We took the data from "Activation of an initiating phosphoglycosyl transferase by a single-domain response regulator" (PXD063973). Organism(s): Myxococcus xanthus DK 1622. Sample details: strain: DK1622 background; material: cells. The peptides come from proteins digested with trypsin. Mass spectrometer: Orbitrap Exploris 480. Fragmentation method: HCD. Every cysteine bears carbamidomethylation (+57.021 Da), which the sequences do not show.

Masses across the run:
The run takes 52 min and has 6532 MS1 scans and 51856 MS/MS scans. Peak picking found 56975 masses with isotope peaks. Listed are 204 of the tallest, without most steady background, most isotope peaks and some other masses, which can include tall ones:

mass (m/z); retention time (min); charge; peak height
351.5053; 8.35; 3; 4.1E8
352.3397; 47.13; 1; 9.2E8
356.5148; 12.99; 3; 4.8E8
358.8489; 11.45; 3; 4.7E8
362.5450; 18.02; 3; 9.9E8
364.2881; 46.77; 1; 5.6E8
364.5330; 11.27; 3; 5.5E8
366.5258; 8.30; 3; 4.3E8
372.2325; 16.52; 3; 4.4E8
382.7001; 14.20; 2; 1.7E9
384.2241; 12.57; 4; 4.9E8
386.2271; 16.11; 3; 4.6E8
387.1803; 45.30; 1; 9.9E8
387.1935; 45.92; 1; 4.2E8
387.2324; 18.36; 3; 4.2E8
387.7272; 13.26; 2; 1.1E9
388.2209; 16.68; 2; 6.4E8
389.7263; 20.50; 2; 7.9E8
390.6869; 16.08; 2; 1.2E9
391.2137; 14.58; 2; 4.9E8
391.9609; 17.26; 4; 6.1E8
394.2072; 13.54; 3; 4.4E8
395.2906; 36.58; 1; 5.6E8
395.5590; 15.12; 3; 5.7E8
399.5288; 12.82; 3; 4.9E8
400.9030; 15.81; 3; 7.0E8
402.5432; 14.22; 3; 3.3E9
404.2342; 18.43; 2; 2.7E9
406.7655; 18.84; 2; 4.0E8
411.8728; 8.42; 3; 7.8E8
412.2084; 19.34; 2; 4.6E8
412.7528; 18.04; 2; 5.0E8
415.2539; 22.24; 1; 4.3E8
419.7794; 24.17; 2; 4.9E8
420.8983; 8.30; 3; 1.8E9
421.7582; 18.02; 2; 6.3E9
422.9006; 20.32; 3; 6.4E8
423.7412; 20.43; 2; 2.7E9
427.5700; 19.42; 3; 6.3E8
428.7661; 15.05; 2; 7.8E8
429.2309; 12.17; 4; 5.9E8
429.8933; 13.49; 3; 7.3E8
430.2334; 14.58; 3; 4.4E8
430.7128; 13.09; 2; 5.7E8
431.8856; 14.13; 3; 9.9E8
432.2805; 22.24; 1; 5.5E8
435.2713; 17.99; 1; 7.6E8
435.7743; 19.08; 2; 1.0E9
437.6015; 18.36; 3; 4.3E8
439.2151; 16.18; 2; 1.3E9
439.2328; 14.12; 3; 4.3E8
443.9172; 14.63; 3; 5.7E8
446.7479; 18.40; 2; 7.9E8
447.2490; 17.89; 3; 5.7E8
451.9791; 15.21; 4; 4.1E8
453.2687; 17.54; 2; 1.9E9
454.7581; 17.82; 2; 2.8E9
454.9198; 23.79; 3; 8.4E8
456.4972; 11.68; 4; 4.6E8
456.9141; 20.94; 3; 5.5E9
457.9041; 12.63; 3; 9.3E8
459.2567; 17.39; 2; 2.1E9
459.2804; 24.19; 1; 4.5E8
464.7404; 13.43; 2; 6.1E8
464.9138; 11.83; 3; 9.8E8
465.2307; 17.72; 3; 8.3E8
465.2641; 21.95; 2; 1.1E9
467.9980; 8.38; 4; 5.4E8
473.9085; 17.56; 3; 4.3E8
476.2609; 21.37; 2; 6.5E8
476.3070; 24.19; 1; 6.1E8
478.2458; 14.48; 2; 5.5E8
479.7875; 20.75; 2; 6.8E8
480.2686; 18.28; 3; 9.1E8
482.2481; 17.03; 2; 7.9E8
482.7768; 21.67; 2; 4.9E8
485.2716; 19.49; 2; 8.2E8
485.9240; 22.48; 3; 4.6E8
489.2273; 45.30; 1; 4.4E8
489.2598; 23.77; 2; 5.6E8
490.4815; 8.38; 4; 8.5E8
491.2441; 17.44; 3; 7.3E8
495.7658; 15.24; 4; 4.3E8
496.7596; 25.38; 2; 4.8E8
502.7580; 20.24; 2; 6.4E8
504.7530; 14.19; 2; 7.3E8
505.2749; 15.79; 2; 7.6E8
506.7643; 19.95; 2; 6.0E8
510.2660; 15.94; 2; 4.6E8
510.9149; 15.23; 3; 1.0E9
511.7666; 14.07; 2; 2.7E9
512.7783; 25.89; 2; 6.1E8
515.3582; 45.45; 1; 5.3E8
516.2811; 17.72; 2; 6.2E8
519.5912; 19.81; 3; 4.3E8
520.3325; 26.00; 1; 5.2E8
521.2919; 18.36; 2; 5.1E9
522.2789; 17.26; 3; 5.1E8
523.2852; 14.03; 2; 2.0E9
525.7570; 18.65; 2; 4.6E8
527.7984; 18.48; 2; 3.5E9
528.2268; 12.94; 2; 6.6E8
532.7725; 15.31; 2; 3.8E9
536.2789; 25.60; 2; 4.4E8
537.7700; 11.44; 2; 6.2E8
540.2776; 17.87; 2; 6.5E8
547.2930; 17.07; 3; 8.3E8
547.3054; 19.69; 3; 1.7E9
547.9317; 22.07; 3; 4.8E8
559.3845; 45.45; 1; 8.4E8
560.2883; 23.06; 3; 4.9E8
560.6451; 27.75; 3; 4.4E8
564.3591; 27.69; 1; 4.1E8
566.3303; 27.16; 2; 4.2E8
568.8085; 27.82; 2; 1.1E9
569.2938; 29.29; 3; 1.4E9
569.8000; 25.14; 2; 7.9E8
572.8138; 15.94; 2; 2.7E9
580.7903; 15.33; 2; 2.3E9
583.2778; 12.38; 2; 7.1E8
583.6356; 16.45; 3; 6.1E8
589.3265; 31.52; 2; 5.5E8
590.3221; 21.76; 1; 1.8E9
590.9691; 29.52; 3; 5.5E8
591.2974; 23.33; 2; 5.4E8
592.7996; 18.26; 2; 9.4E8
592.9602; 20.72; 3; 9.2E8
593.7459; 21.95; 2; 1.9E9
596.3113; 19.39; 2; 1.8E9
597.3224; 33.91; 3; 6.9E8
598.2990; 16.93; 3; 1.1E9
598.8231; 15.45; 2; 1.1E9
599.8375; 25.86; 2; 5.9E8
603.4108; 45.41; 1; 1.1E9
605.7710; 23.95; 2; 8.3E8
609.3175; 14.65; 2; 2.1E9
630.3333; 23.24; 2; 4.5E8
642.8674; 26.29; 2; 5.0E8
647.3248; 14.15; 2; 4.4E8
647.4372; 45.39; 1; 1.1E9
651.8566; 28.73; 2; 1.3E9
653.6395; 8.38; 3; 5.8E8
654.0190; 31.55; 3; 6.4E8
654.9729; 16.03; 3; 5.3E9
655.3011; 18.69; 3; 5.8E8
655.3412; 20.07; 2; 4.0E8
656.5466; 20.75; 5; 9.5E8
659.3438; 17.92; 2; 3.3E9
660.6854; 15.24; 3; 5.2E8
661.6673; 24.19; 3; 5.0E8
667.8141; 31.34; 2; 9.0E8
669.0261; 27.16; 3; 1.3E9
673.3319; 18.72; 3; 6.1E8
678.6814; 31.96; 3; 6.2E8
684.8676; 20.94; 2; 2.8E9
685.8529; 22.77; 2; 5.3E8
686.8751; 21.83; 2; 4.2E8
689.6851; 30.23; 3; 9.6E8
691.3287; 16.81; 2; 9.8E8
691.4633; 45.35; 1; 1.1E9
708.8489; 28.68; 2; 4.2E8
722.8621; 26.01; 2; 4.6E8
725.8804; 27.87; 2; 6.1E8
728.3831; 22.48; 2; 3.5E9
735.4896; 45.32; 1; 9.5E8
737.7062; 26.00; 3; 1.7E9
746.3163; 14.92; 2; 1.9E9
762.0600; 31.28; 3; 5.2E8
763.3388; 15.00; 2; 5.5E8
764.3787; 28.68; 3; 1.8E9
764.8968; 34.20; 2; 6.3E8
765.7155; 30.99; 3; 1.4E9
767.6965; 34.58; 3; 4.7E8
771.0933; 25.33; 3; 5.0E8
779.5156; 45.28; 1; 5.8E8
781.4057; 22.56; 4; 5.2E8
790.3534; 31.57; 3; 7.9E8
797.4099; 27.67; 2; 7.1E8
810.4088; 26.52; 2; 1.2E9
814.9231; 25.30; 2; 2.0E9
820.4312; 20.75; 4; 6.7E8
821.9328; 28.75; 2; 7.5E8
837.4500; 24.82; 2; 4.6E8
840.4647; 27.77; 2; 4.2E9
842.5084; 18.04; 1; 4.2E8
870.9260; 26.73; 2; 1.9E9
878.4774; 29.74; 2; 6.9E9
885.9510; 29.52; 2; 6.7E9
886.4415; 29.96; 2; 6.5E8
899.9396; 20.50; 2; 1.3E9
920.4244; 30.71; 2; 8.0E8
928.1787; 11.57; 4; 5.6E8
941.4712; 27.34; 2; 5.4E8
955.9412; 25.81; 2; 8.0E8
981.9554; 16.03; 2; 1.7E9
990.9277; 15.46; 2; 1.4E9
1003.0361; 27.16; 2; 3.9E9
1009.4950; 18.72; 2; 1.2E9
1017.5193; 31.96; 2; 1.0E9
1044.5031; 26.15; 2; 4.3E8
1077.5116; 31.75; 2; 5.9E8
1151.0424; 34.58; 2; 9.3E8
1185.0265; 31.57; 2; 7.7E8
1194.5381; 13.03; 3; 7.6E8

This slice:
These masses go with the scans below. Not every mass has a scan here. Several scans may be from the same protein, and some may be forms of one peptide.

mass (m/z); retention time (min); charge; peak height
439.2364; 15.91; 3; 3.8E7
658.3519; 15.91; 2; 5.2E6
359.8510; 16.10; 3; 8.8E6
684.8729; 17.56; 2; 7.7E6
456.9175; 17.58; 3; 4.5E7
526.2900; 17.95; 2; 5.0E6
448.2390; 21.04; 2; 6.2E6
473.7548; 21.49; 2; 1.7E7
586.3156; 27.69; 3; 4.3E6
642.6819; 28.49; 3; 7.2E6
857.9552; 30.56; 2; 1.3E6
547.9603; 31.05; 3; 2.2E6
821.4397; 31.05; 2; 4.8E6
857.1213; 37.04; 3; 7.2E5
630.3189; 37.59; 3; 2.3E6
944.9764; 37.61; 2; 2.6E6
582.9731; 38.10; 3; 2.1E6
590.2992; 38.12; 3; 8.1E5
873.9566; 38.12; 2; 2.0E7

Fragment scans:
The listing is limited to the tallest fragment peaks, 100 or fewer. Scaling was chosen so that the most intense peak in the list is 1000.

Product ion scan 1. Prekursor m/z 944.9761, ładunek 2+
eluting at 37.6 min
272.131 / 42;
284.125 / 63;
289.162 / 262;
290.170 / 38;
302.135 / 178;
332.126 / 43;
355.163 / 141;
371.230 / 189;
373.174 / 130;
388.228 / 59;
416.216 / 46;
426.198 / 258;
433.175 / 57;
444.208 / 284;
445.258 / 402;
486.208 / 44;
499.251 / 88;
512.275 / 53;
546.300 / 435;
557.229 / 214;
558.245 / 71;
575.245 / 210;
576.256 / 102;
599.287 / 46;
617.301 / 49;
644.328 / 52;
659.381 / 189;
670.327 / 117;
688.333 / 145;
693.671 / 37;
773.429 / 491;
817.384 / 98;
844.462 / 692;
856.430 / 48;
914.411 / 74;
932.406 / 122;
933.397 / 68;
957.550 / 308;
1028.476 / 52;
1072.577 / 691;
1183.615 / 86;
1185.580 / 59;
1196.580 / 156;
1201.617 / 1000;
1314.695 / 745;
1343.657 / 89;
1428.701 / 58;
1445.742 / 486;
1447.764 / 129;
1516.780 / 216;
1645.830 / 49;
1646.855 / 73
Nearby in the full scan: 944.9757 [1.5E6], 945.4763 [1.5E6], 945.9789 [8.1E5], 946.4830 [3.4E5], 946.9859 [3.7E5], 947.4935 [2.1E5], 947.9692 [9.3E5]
Sequence: AATEAMLEDLANLTGVNR
Certainty: 99%
From: FKBP-type peptidyl-prolyl isomerase, trigger factor family (MXAN_1178, Q1DD35)
Matched peaks: 272.131 -> y2-NH3, 284.125 -> internal ATE-H2O, 289.162 -> y2, 302.135 -> internal ATE, 332.126 -> internal EAM, 355.163 -> b4-H2O, 371.230 -> internal LTGV, 373.174 -> b4, 388.228 -> y3, 416.216 -> a5, 426.198 -> b5-H2O, 433.175 -> internal TEAM, 444.208 -> b5, 445.258 -> y4, 546.300 -> y5, 575.245 -> b6, 659.381 -> y6, 670.327 -> b7-H2O, 688.333 -> b7, 773.429 -> y7, 817.384 -> b8, 844.462 -> y8, 932.406 -> b9, 957.550 -> y9, 1072.577 -> y10, 1183.615 -> y11-H2O, 1201.617 -> y11, 1314.695 -> y12, 1343.657 -> b13, 1428.701 -> y13-NH3, 1445.742 -> y13, 1516.780 -> y14, 1645.830 -> y15

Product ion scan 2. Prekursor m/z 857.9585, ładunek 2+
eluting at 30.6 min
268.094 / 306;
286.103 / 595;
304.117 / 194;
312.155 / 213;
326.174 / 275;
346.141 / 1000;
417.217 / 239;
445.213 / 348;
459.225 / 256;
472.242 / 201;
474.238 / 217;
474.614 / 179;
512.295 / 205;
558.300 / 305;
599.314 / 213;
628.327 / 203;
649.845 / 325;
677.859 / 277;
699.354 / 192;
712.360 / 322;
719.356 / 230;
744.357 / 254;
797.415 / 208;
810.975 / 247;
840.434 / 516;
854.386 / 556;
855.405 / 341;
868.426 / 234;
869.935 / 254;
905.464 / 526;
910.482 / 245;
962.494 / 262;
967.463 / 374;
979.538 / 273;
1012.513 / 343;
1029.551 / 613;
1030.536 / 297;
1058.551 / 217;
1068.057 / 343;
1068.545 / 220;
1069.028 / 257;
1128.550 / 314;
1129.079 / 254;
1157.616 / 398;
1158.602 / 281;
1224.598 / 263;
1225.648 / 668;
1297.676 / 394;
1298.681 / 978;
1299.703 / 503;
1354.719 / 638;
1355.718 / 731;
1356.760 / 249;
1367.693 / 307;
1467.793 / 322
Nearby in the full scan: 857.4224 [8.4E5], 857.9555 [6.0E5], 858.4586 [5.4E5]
Sequence: VMDVLVDRTPVELSAA
Certainty: 99%
From: FKBP-type peptidyl-prolyl isomerase, trigger factor family (MXAN_1178, Q1DD35)
Matched peaks: 326.174 -> internal PVE, 346.141 -> b3, 417.217 -> a4, 445.213 -> b4, 459.225 -> internal MDVL, 472.242 -> y5-H2O, 558.300 -> b5, 677.859 -> b12^2+, 910.482 -> b8-H2O, 1012.513 -> b9-NH3, 1029.551 -> b9, 1058.551 -> y10, 1157.616 -> y11, 1225.648 -> b11, 1354.719 -> b12, 1355.718 -> b12 isotope, 1467.793 -> b13

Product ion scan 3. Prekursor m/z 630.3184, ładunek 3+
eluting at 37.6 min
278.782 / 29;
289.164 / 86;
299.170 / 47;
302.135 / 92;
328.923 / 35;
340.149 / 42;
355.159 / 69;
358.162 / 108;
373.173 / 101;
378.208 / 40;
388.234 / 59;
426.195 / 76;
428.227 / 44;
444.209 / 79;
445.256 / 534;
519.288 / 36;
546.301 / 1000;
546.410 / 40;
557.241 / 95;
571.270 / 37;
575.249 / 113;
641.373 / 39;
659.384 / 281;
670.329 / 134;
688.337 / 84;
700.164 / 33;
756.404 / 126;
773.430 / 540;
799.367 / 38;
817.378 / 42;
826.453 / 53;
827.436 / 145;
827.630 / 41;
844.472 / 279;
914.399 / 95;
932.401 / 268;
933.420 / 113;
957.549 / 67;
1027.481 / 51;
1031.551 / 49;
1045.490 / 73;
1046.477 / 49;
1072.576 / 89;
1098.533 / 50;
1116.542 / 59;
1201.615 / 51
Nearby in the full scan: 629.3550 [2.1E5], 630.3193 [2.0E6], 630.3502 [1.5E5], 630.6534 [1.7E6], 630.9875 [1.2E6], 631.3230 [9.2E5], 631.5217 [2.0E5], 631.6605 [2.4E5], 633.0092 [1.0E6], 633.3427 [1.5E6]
Same neutral mass as scan 1, at another charge and at about the same time. Shared peaks include scan 1's y4, y5, y6, y7, y8, y9, y10 and y11.
Sequence: AATEAMLEDLANLTGVNR
Certainty: 99%
From: FKBP-type peptidyl-prolyl isomerase, trigger factor family (MXAN_1178, Q1DD35)
Matched peaks: 289.164 -> y2, 299.170 -> internal LAN, 302.135 -> internal ATE, 340.149 -> internal LED-H2O, 355.159 -> b4-H2O, 358.162 -> internal LED, 373.173 -> b4, 378.208 -> y7-H2O^2+, 388.234 -> y3, 426.195 -> b5-H2O, 428.227 -> y4-NH3, 444.209 -> b5, 445.256 -> y4, 546.301 -> y5, 557.241 -> b6-H2O, 575.249 -> b6, 641.373 -> y6-H2O, 659.384 -> y6, 670.329 -> b7-H2O, 688.337 -> b7, 756.404 -> y7-NH3, 773.430 -> y7, 799.367 -> b8-H2O, 817.378 -> b8, 826.453 -> y8-H2O, 827.436 -> y8-NH3, 844.472 -> y8, 914.399 -> b9-H2O, 932.401 -> b9, 957.549 -> y9, 1027.481 -> b10-H2O, 1045.490 -> b10, 1072.576 -> y10, 1116.542 -> b11, 1201.615 -> y11

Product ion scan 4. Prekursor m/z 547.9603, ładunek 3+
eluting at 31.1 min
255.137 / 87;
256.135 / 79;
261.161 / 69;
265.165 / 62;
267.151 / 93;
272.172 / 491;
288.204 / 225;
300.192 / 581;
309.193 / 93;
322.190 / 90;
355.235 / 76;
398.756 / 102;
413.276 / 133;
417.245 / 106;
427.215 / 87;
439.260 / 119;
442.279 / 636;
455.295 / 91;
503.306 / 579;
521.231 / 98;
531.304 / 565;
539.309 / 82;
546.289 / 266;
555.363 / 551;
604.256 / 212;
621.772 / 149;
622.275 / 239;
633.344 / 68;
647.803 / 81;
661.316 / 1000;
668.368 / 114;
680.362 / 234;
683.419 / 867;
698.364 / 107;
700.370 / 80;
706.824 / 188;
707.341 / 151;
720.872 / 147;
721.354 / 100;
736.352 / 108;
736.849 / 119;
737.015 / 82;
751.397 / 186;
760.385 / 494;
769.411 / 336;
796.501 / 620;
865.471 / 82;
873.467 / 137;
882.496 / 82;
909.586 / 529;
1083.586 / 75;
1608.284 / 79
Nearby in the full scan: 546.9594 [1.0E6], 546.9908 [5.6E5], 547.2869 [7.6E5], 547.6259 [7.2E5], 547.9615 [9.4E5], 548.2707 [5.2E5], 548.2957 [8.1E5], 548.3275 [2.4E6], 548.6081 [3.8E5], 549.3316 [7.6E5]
Sequence: TPVELSAALVDEEIR
Certainty: 99%
From: FKBP-type peptidyl-prolyl isomerase, trigger factor family (MXAN_1178, Q1DD35)
Matched peaks: 288.204 -> y2, 355.235 -> internal AALV, 417.245 -> y3, 427.215 -> b4, 546.289 -> y4, 661.316 -> y5, 680.362 -> b7-H2O, 751.397 -> b8-H2O, 760.385 -> y6, 769.411 -> b8, 873.467 -> y7, 882.496 -> b9

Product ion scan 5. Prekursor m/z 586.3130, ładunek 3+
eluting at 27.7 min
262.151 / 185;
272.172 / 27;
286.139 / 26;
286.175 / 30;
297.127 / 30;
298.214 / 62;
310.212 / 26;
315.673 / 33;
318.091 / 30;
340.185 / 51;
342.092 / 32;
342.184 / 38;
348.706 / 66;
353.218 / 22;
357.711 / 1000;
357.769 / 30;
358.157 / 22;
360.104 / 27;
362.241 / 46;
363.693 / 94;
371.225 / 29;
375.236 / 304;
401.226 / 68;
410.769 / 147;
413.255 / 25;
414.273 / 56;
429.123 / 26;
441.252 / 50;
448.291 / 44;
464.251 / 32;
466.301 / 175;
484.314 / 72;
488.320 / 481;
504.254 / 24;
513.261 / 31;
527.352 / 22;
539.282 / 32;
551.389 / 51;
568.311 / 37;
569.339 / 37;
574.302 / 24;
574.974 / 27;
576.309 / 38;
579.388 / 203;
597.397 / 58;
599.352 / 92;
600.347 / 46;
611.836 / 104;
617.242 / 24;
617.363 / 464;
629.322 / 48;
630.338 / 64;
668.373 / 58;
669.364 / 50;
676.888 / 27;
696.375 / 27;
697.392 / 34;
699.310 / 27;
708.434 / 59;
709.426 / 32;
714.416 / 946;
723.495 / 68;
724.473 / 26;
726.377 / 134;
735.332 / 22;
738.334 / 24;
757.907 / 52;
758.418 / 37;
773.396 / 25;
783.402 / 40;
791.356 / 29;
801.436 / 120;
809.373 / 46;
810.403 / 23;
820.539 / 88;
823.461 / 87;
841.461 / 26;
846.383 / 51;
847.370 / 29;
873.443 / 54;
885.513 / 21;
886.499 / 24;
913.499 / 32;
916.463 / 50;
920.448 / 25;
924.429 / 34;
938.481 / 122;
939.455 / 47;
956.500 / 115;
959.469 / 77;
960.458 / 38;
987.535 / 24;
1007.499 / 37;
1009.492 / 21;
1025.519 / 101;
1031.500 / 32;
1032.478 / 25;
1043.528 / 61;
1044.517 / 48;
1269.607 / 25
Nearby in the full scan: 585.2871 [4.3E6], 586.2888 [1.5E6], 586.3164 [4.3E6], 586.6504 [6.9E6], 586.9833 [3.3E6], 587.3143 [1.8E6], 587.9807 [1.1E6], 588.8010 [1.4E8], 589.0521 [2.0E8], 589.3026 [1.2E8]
Sequence: ELKLLEDDSPELLSR
Certainty: 99%
From: FKBP-type peptidyl-prolyl isomerase, trigger factor family (MXAN_1178, Q1DD35)
Matched peaks: 262.151 -> y2, 318.091 -> internal DDS, 340.185 -> internal PEL, 342.092 -> internal EDD-H2O, 348.706 -> y6-H2O^2+, 353.218 -> b3-H2O, 357.711 -> y6^2+, 360.104 -> internal EDD, 371.225 -> b3, 375.236 -> y3, 401.226 -> y7^2+, 466.301 -> b4-H2O, 484.314 -> b4, 488.320 -> y4, 513.261 -> b9-H2O^2+, 579.388 -> b5-H2O, 597.397 -> b5, 599.352 -> y5-H2O, 617.363 -> y5, 697.392 -> y6-NH3, 708.434 -> b6-H2O, 714.416 -> y6, 757.907 -> y13^2+, 783.402 -> b14-NH3^2+, 823.461 -> b7-H2O, 841.461 -> b7, 938.481 -> b8-H2O, 956.500 -> b8, 1025.519 -> b9-H2O, 1031.500 -> y9, 1043.528 -> b9

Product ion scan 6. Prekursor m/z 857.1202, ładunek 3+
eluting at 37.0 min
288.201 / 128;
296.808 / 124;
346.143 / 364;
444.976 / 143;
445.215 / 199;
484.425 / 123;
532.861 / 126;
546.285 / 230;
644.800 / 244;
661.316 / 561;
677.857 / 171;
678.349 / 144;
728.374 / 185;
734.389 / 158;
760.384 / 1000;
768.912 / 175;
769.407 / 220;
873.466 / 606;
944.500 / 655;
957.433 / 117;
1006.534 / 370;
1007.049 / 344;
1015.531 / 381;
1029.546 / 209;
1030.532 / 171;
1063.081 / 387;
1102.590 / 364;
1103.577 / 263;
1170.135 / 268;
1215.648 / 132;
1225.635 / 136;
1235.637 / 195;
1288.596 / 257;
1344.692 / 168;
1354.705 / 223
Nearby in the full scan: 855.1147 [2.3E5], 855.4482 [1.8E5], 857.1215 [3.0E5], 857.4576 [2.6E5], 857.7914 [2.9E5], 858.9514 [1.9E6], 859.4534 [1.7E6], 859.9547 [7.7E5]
Relative to scan 2, this peptide measures about 854.44 Da heavier. The peaks in common include scan 2's b3, b4, b9, b12 and b12^2+.
Sequence: VMDVLVDRTPVELSAALVDEEIR
Certainty: 99%
From: FKBP-type peptidyl-prolyl isomerase, trigger factor family (MXAN_1178, Q1DD35)
Matched peaks: 288.201 -> y2, 346.143 -> b3, 445.215 -> b4, 546.285 -> y4, 661.316 -> y5, 677.857 -> b12^2+, 734.389 -> b13^2+, 760.384 -> y6, 768.912 -> b14-H2O^2+, 769.407 -> b14-NH3^2+, 873.466 -> y7, 944.500 -> y8, 1006.534 -> y18^2+, 1015.531 -> y9, 1029.546 -> b9, 1063.081 -> y19^2+, 1102.590 -> y10, 1170.135 -> y21^2+, 1215.648 -> y11, 1235.637 -> y22^2+, 1344.692 -> y12, 1354.705 -> b12

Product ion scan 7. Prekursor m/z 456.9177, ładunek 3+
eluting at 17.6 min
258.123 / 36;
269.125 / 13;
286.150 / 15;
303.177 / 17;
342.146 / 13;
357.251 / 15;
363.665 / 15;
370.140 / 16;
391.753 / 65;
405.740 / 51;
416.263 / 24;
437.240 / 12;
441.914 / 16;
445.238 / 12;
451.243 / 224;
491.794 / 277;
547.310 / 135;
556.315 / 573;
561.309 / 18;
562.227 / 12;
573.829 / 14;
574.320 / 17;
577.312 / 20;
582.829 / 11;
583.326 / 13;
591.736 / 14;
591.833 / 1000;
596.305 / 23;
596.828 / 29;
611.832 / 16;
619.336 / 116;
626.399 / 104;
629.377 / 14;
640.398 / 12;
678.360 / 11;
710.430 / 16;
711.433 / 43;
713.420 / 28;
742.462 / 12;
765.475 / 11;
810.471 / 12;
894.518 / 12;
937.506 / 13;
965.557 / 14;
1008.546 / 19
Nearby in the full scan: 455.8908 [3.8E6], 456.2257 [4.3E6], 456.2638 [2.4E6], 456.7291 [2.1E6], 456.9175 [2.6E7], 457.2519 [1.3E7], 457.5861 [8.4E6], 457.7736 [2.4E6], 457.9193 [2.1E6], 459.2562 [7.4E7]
Sequence: WAEAERPILQR
Certainty: 99%
From: FKBP-type peptidyl-prolyl isomerase, trigger factor family (MXAN_1178, Q1DD35)
Matched peaks: 258.123 -> b2, 286.150 -> y2-NH3, 303.177 -> y2, 363.665 -> b6-NH3^2+, 391.753 -> y6^2+, 416.263 -> y3, 451.243 -> p-NH3^3+, 491.794 -> y8^2+, 547.310 -> y9-H2O^2+, 556.315 -> y9^2+, 582.829 -> y10-H2O^2+, 583.326 -> y10-NH3^2+, 591.833 -> y10^2+, 626.399 -> y5, 765.475 -> y6-NH3, 894.518 -> y7-NH3, 965.557 -> y8-NH3

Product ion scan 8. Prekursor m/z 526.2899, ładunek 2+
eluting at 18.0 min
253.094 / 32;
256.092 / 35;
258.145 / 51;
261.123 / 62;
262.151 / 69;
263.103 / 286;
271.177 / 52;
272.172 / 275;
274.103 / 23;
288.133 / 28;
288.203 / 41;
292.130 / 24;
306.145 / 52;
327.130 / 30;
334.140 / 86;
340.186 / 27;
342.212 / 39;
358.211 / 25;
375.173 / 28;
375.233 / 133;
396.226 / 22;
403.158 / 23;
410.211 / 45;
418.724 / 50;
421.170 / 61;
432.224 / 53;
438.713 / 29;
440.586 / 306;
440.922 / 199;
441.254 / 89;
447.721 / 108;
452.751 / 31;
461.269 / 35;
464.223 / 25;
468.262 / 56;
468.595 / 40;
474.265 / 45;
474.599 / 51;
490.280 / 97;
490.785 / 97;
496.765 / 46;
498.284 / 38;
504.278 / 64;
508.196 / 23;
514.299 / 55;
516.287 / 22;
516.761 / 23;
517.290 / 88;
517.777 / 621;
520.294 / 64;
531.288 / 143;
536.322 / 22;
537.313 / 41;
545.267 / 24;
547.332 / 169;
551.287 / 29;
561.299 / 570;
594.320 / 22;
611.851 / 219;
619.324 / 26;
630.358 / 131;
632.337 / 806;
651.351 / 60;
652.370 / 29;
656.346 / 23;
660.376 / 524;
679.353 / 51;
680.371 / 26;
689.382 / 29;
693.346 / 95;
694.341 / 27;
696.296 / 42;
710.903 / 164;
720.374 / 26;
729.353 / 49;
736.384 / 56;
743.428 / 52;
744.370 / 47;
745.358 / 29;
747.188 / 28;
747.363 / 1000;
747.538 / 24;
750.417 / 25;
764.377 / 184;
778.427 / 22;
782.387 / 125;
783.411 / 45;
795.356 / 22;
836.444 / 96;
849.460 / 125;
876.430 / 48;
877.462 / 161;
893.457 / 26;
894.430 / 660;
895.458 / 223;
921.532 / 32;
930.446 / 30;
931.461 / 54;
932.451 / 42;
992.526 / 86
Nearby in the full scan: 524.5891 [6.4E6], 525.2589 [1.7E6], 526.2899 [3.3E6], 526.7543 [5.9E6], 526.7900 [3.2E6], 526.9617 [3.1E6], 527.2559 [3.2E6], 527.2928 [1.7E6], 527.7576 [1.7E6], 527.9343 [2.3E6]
Sequence: RLYEMALR
Certainty: 99%
From: FKBP-type peptidyl-prolyl isomerase, trigger factor family (MXAN_1178, Q1DD35)
Matched peaks: 271.177 -> y2-NH3, 288.203 -> y2, 342.212 -> y3-NH3, 490.280 -> y4, 517.290 -> p-H2O^2+, 517.777 -> p-NH3^2+, 545.267 -> b4-NH3, 619.324 -> y5, 736.384 -> a6, 764.377 -> b6, 782.387 -> y6, 849.460 -> a7, 877.462 -> b7
Further peaks fit a co-eluting peptide: SAFDAGELSR (2+), giving 262.151 -> y2, 306.145 -> b3, 375.233 -> y3, 421.170 -> b4, 504.278 -> y4, 561.299 -> y5, 632.337 -> y6, 747.363 -> y7, 894.430 -> y8

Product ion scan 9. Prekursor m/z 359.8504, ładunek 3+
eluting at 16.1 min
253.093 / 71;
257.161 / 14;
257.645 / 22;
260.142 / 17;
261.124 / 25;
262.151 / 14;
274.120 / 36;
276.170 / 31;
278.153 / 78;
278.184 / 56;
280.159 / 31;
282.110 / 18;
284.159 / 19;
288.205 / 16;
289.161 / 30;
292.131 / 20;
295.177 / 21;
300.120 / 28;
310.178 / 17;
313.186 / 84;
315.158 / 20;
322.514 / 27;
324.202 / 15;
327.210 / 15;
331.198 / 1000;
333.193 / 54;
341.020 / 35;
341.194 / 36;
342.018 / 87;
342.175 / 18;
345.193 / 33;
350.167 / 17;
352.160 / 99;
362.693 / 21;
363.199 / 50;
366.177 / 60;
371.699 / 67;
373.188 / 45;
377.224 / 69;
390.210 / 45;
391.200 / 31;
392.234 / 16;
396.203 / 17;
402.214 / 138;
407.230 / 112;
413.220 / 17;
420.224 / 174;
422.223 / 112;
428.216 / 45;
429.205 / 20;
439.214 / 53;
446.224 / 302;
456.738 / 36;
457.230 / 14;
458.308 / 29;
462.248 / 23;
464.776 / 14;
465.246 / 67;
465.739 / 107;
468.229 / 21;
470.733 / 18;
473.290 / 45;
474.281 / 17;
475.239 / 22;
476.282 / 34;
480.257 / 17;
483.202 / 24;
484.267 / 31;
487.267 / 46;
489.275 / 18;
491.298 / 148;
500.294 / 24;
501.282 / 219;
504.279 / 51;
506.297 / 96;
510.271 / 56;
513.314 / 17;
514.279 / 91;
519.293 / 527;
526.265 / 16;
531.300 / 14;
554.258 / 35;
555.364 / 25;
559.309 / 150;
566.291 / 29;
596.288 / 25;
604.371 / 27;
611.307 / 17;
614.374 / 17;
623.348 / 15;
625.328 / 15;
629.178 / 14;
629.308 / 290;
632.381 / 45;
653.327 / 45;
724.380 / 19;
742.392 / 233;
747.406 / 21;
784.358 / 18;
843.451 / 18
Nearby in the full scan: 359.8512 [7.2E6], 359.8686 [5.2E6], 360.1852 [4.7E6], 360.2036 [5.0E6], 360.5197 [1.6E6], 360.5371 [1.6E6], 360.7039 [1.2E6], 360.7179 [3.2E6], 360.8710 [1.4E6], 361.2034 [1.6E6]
Sequence: FSTIDHVMK
Certainty: 99%
From: FKBP-type peptidyl-prolyl isomerase, trigger factor family (MXAN_1178, Q1DD35)
Matched peaks: 257.645 -> y4^2+, 260.142 -> y2-H2O, 261.124 -> y2-NH3, 278.153 -> y2, 315.158 -> y5^2+, 362.693 -> y6-H2O^2+, 371.699 -> y6^2+, 377.224 -> y3, 413.220 -> y7-H2O^2+, 422.223 -> y7^2+, 456.738 -> y8-H2O^2+, 457.230 -> y8-NH3^2+, 465.739 -> y8^2+, 514.279 -> y4, 629.308 -> y5, 724.380 -> y6-H2O, 742.392 -> y6, 843.451 -> y7
Further peaks fit a co-eluting peptide: KFGSVLDPSK (3+), giving 276.170 -> b2, 331.198 -> y3, 333.193 -> b3, 420.224 -> b4, 446.224 -> y4, 519.293 -> b5, 559.309 -> y5, 632.381 -> b6, 747.406 -> b7

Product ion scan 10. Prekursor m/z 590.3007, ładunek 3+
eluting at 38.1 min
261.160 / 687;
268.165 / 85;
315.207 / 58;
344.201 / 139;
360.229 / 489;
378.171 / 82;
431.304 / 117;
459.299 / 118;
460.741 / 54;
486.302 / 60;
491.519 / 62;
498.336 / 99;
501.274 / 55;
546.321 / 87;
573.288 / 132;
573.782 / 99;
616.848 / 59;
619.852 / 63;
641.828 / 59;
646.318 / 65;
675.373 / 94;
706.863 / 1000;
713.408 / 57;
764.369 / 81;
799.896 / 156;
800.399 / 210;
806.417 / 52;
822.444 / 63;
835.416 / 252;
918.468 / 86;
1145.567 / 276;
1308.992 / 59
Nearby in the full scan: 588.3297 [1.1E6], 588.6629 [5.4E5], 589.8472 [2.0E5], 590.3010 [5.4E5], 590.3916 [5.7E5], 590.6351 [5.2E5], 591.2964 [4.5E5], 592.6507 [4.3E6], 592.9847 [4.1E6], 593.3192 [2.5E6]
Sequence: none found

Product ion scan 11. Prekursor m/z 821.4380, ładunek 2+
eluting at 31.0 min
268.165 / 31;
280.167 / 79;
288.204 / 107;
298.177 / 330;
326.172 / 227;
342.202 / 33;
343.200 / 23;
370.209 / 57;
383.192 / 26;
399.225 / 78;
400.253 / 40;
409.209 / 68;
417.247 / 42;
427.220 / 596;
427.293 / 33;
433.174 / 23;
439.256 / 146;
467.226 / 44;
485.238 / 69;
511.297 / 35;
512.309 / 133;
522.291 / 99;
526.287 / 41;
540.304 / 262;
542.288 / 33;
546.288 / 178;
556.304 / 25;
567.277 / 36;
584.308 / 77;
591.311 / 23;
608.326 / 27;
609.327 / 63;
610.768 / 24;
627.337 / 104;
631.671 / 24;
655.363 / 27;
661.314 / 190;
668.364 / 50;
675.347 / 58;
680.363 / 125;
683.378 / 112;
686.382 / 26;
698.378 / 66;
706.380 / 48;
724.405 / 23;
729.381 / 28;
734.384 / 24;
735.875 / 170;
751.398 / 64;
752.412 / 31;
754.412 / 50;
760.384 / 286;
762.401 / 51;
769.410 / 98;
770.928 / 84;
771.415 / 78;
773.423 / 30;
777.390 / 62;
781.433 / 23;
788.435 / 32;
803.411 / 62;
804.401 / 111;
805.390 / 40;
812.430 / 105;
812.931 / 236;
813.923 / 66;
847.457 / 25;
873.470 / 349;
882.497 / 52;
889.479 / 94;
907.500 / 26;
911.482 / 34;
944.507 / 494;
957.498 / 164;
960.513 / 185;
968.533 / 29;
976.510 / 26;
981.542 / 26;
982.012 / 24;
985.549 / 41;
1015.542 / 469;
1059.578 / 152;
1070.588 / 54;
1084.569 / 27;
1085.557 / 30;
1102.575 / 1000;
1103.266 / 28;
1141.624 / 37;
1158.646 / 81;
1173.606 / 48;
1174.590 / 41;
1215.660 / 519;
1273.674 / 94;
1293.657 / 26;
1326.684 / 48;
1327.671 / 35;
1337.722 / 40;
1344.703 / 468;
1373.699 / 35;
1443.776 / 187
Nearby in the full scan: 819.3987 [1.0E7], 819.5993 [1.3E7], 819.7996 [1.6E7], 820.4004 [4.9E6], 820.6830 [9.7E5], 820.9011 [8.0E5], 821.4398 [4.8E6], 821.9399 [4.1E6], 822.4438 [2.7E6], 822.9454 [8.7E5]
The same neutral mass as scan 4, in a different charge state and at about the same time. Recurring here: that scan's b8, b9, y2, y3, y4, y5, y6 and y7.
Sequence: TPVELSAALVDEEIR
Certainty: 99%
From: FKBP-type peptidyl-prolyl isomerase, trigger factor family (MXAN_1178, Q1DD35)
Matched peaks: 280.167 -> b3-H2O, 288.204 -> y2, 298.177 -> b3, 326.172 -> internal PVE, 342.202 -> internal VEL, 343.200 -> internal LSAA, 399.225 -> a4, 409.209 -> b4-H2O, 417.247 -> y3, 427.220 -> b4, 439.256 -> internal PVEL, 512.309 -> a5, 522.291 -> b5-H2O, 526.287 -> internal PVELS, 540.304 -> b5, 546.288 -> y4, 609.327 -> b6-H2O, 627.337 -> b6, 661.314 -> y5, 680.363 -> b7-H2O, 698.378 -> b7, 751.398 -> b8-H2O, 760.384 -> y6, 762.401 -> y14-NH3^2+, 769.410 -> b8, 812.430 -> p-H2O^2+, 812.931 -> p-NH3^2+, 873.470 -> y7, 882.497 -> b9, 944.507 -> y8, 1015.542 -> y9, 1084.569 -> y10-H2O, 1085.557 -> y10-NH3, 1102.575 -> y10, 1215.660 -> y11, 1326.684 -> y12-H2O, 1327.671 -> y12-NH3, 1344.703 -> y12, 1443.776 -> y13

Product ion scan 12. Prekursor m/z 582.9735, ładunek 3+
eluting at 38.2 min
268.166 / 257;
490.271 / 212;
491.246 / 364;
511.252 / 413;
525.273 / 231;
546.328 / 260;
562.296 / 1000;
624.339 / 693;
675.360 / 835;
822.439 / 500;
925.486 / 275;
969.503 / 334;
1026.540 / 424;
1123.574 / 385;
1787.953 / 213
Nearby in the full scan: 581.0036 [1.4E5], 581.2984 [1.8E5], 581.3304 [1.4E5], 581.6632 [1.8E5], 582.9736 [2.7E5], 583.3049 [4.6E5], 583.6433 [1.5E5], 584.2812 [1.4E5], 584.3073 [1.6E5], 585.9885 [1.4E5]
Sequence: VAADPGLPGFFESLAGAK
Certainty: 90%
From: FKBP-type peptidyl-prolyl isomerase, trigger factor family (MXAN_1178, Q1DD35)
Matched peaks: 268.166 -> internal PGL, 511.252 -> b6, 546.328 -> y6, 562.296 -> y11^2+, 624.339 -> b7, 675.360 -> y7, 822.439 -> y8, 925.486 -> b10, 969.503 -> y9, 1026.540 -> y10, 1123.574 -> y11

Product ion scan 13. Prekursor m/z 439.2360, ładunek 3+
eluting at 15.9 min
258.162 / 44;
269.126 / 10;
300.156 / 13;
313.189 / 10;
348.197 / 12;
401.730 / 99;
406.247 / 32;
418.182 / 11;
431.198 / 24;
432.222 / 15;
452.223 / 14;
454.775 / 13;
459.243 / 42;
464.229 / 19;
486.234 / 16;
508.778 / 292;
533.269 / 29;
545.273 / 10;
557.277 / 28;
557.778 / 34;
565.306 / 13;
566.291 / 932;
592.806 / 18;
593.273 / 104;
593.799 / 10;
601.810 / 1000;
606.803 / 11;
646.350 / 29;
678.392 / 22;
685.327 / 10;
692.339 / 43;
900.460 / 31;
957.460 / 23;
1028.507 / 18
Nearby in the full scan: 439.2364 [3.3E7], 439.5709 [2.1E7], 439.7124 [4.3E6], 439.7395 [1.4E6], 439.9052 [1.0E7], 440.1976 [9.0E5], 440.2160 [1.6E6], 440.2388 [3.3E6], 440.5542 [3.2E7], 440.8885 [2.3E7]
Sequence: LADVDRLTQER
Certainty: 99%
From: FKBP-type peptidyl-prolyl isomerase, trigger factor family (MXAN_1178, Q1DD35)
Matched peaks: 300.156 -> b3, 401.730 -> y6^2+, 432.222 -> y3, 459.243 -> y7^2+, 508.778 -> y8^2+, 533.269 -> y4, 557.778 -> y9-NH3^2+, 566.291 -> y9^2+, 592.806 -> y10-H2O^2+, 601.810 -> y10^2+, 646.350 -> y5, 900.460 -> y7-NH3
Further peaks fit a co-eluting peptide: WVEASMR (2+), giving 464.229 -> y4, 486.234 -> b4, 593.273 -> y5, 692.339 -> y6

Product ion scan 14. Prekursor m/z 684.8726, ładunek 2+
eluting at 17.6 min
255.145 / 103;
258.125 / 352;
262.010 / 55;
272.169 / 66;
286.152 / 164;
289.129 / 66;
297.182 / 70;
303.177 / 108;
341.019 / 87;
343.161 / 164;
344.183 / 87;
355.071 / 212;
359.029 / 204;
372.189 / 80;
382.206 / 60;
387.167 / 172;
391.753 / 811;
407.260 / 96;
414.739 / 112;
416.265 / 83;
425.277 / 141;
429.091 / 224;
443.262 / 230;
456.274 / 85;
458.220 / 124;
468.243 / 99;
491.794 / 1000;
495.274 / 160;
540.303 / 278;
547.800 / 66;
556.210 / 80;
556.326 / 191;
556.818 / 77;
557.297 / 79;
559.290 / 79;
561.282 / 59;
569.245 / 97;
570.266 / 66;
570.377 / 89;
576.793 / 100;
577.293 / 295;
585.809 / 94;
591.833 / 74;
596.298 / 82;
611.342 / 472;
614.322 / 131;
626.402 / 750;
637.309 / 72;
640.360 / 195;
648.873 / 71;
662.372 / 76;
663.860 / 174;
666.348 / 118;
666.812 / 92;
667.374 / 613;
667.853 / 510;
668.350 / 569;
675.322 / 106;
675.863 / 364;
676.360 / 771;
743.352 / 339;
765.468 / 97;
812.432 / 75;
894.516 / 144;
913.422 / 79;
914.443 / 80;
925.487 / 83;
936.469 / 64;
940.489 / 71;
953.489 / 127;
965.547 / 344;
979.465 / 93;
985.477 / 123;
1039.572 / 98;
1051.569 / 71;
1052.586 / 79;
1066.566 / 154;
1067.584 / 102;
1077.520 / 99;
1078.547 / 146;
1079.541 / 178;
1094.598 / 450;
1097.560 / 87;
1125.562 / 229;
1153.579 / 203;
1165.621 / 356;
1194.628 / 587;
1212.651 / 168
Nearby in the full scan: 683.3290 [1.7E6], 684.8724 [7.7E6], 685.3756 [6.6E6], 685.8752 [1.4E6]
Same neutral mass as scan 7, at another charge and at about the same time. The peaks in common include that scan's b2, y2, y3, y5, y6^2+, y8^2+ and y10^2+.
Sequence: WAEAERPILQR
Certainty: 99%
From: FKBP-type peptidyl-prolyl isomerase, trigger factor family (MXAN_1178, Q1DD35)
Matched peaks: 258.125 -> b2, 286.152 -> y2-NH3, 303.177 -> y2, 387.167 -> b3, 391.753 -> y6^2+, 416.265 -> y3, 456.274 -> y7^2+, 468.243 -> b8-H2O^2+, 491.794 -> y8^2+, 547.800 -> y9-NH3^2+, 569.245 -> b5-H2O, 591.833 -> y10^2+, 626.402 -> y5, 675.863 -> p-H2O^2+, 676.360 -> p-NH3^2+, 743.352 -> b6, 765.468 -> y6-NH3, 894.516 -> y7-NH3, 925.487 -> a8, 936.469 -> b8-NH3, 953.489 -> b8, 965.547 -> y8-NH3, 1066.566 -> b9, 1094.598 -> y9-NH3, 1165.621 -> y10-NH3, 1194.628 -> b10

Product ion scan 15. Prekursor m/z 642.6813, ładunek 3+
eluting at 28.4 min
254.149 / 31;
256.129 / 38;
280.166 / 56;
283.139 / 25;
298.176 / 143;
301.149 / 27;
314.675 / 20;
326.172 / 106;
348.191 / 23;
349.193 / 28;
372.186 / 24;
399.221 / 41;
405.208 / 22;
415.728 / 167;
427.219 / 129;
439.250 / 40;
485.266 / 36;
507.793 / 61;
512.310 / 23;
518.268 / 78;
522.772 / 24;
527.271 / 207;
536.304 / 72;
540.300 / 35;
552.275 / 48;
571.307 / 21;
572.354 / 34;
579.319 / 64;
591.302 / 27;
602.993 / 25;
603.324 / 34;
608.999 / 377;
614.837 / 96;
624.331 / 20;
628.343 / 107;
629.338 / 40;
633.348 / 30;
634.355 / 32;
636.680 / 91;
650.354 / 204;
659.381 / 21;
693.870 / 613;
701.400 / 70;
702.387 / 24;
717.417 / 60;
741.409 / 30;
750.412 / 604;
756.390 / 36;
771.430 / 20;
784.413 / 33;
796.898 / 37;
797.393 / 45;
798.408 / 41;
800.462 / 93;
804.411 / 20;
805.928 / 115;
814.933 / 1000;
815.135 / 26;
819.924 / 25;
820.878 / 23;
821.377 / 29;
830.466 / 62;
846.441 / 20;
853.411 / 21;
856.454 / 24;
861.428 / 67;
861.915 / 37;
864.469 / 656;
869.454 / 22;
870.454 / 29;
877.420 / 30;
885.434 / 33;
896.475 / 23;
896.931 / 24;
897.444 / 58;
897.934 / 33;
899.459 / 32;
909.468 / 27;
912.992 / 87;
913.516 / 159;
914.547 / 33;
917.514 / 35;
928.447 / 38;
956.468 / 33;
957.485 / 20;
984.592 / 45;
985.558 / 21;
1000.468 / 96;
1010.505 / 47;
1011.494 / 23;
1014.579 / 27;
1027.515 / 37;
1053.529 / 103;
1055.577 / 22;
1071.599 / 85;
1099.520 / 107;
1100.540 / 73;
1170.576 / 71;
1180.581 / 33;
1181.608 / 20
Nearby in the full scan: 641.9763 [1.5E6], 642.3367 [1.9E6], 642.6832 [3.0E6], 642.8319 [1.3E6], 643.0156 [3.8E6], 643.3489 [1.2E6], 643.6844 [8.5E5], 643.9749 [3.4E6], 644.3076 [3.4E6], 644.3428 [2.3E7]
Against scan 11, the neutral mass is about 284.16 Da heavier. Recurring here: that scan's b3, b4 and b5. Shifted by that mass: scan 11's y3 to 701.400 (y5 here).
Sequence: TPVELSAALVDEEIRQR
Certainty: 99%
From: FKBP-type peptidyl-prolyl isomerase, trigger factor family (MXAN_1178, Q1DD35)
Matched peaks: 280.166 -> b3-H2O, 298.176 -> b3, 326.172 -> internal PVE, 415.728 -> y6^2+, 427.219 -> b4, 512.310 -> a5, 522.772 -> y8^2+, 540.300 -> b5, 579.319 -> y9^2+, 608.999 -> y16^3+, 614.837 -> y10^2+, 636.680 -> p-H2O^3+, 650.354 -> y11^2+, 693.870 -> y12^2+, 701.400 -> y5, 741.409 -> y13-H2O^2+, 750.412 -> y13^2+, 805.928 -> y14-H2O^2+, 814.933 -> y14^2+, 864.469 -> y15^2+, 912.992 -> y16^2+, 928.447 -> y7-NH3, 1027.515 -> y8-NH3
Further peaks fit a co-eluting peptide: IAVDELGEFYK (2+), giving 399.221 -> b4, 756.390 -> y6, 885.434 -> y7, 1000.468 -> y8

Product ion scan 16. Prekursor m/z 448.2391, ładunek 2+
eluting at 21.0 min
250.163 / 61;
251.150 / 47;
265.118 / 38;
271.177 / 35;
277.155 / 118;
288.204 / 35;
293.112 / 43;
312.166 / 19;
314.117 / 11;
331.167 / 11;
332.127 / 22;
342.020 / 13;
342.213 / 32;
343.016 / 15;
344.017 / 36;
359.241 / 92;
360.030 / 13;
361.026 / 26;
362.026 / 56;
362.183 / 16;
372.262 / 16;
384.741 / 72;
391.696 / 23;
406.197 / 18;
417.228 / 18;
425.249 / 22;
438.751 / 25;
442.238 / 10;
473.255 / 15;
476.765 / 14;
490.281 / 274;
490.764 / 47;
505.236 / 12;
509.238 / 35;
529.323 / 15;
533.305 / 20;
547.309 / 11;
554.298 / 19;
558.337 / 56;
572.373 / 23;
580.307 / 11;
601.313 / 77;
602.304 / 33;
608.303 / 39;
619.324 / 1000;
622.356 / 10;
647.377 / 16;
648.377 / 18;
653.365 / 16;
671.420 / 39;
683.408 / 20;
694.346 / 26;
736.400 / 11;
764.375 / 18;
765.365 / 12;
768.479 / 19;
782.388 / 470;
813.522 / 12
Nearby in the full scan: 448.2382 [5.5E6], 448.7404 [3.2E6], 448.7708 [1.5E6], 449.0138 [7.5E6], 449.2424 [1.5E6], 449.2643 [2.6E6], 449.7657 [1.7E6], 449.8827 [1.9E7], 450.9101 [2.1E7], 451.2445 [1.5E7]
Relative to scan 8, this peptide measures about 156.10 Da lighter. Shared peaks include that scan's y2, y4, y5 and y6.
Sequence: LYEMALR
Certainty: 99%
From: FKBP-type peptidyl-prolyl isomerase, trigger factor family (MXAN_1178, Q1DD35)
Matched peaks: 265.118 -> internal YE-CO, 271.177 -> y2-NH3, 277.155 -> b2, 288.204 -> y2, 293.112 -> internal YE, 314.117 -> internal EMA-H2O, 332.127 -> internal EMA, 342.213 -> y3-NH3, 359.241 -> y3, 391.696 -> y6^2+, 406.197 -> b3, 473.255 -> y4-NH3, 490.281 -> y4, 601.313 -> y5-H2O, 619.324 -> y5, 764.375 -> y6-H2O, 765.365 -> y6-NH3, 782.388 -> y6
Further peaks fit a co-eluting peptide: HLEEVKPFLQSIKPK (4+), giving 251.150 -> b2, 372.262 -> y3, 509.238 -> b4, 572.373 -> y5, 608.303 -> b5, 736.400 -> b6, 813.522 -> y7

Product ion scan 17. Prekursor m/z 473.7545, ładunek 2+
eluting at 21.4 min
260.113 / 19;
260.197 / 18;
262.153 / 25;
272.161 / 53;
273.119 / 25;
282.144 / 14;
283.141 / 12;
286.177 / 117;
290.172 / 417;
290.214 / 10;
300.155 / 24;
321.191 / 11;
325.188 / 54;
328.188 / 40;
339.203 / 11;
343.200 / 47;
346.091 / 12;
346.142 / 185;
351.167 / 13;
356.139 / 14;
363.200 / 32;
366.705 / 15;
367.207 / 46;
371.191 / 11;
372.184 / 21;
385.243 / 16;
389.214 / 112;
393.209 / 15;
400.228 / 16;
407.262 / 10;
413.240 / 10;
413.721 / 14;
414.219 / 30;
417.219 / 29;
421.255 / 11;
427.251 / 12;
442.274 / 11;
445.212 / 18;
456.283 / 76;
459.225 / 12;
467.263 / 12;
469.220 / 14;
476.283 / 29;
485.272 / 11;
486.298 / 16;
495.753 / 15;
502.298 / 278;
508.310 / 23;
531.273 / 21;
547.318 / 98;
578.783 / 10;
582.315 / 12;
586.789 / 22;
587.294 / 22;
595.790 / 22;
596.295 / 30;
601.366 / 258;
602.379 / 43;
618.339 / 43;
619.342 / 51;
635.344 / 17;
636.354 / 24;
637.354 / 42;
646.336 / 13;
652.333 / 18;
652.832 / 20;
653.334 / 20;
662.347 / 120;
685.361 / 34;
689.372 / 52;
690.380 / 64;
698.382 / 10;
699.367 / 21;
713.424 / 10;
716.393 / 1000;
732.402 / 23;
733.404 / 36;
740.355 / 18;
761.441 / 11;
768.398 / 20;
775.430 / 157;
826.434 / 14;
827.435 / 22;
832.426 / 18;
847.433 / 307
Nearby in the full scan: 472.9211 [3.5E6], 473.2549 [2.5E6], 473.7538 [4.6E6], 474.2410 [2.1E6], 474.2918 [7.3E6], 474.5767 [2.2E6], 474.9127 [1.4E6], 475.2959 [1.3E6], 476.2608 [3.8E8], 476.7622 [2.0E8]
Against scan 2, this peptide measures about 768.41 Da lighter. Shared peaks include that scan's b3 and b4. Shifted by that mass: that scan's y11 to 389.214 (y3 here).
Sequence: VMDVLVDR
Certainty: 99%
From: FKBP-type peptidyl-prolyl isomerase, trigger factor family (MXAN_1178, Q1DD35)
Matched peaks: 273.119 -> y2-NH3, 328.188 -> internal DVL, 346.142 -> b3, 372.184 -> y3-NH3, 389.214 -> y3, 417.219 -> a4, 445.212 -> b4, 459.225 -> internal MDVL, 485.272 -> y4-NH3, 502.298 -> y4, 601.366 -> y5, 698.382 -> y6-H2O, 699.367 -> y6-NH3, 716.393 -> y6, 847.433 -> y7
Further peaks fit a co-eluting peptide: LLEAYHAAFGPAR (3+), giving 400.228 -> y4, 618.339 -> y6, 689.372 -> y7, 826.434 -> y8

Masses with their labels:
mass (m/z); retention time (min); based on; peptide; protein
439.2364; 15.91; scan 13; LADVDRLTQER; FKBP-type peptidyl-prolyl isomerase, trigger factor family (Q1DD35)
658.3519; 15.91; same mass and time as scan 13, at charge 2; LADVDRLTQER; FKBP-type peptidyl-prolyl isomerase, trigger factor family (Q1DD35)
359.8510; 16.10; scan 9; FSTIDHVMK; FKBP-type peptidyl-prolyl isomerase, trigger factor family (Q1DD35)
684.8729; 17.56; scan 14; WAEAERPILQR; FKBP-type peptidyl-prolyl isomerase, trigger factor family (Q1DD35)
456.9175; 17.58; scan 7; WAEAERPILQR; FKBP-type peptidyl-prolyl isomerase, trigger factor family (Q1DD35)
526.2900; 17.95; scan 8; RLYEMALR; FKBP-type peptidyl-prolyl isomerase, trigger factor family (Q1DD35)
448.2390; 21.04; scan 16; LYEMALR; FKBP-type peptidyl-prolyl isomerase, trigger factor family (Q1DD35)
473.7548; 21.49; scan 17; VMDVLVDR; FKBP-type peptidyl-prolyl isomerase, trigger factor family (Q1DD35)
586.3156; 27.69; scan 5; ELKLLEDDSPELLSR; FKBP-type peptidyl-prolyl isomerase, trigger factor family (Q1DD35)
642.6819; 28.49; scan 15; TPVELSAALVDEEIRQR; FKBP-type peptidyl-prolyl isomerase, trigger factor family (Q1DD35)
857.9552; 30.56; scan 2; VMDVLVDRTPVELSAA; FKBP-type peptidyl-prolyl isomerase, trigger factor family (Q1DD35)
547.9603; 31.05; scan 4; TPVELSAALVDEEIR; FKBP-type peptidyl-prolyl isomerase, trigger factor family (Q1DD35)
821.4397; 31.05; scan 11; TPVELSAALVDEEIR; FKBP-type peptidyl-prolyl isomerase, trigger factor family (Q1DD35)
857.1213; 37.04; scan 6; VMDVLVDRTPVELSAALVDEEIR; FKBP-type peptidyl-prolyl isomerase, trigger factor family (Q1DD35)
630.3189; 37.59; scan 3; AATEAMLEDLANLTGVNR; FKBP-type peptidyl-prolyl isomerase, trigger factor family (Q1DD35)
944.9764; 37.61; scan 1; AATEAMLEDLANLTGVNR; FKBP-type peptidyl-prolyl isomerase, trigger factor family (Q1DD35)
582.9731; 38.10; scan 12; VAADPGLPGFFESLAGAK; FKBP-type peptidyl-prolyl isomerase, trigger factor family (Q1DD35)
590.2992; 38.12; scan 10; unknown; -
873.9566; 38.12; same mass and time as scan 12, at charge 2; VAADPGLPGFFESLAGAK; FKBP-type peptidyl-prolyl isomerase, trigger factor family (Q1DD35)

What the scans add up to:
- Scans 1, 2, 3, 4, 5, 6, 7, 8, 9, 11, 12, 13, 14, 15, 16 and 17: 13 peptides of FKBP-type peptidyl-prolyl isomerase, trigger factor family (MXAN_1178, Q1DD35). These scans cover residues 168-185, 221-235, 257-303, 352-369 and 385-401 of its 410 residues.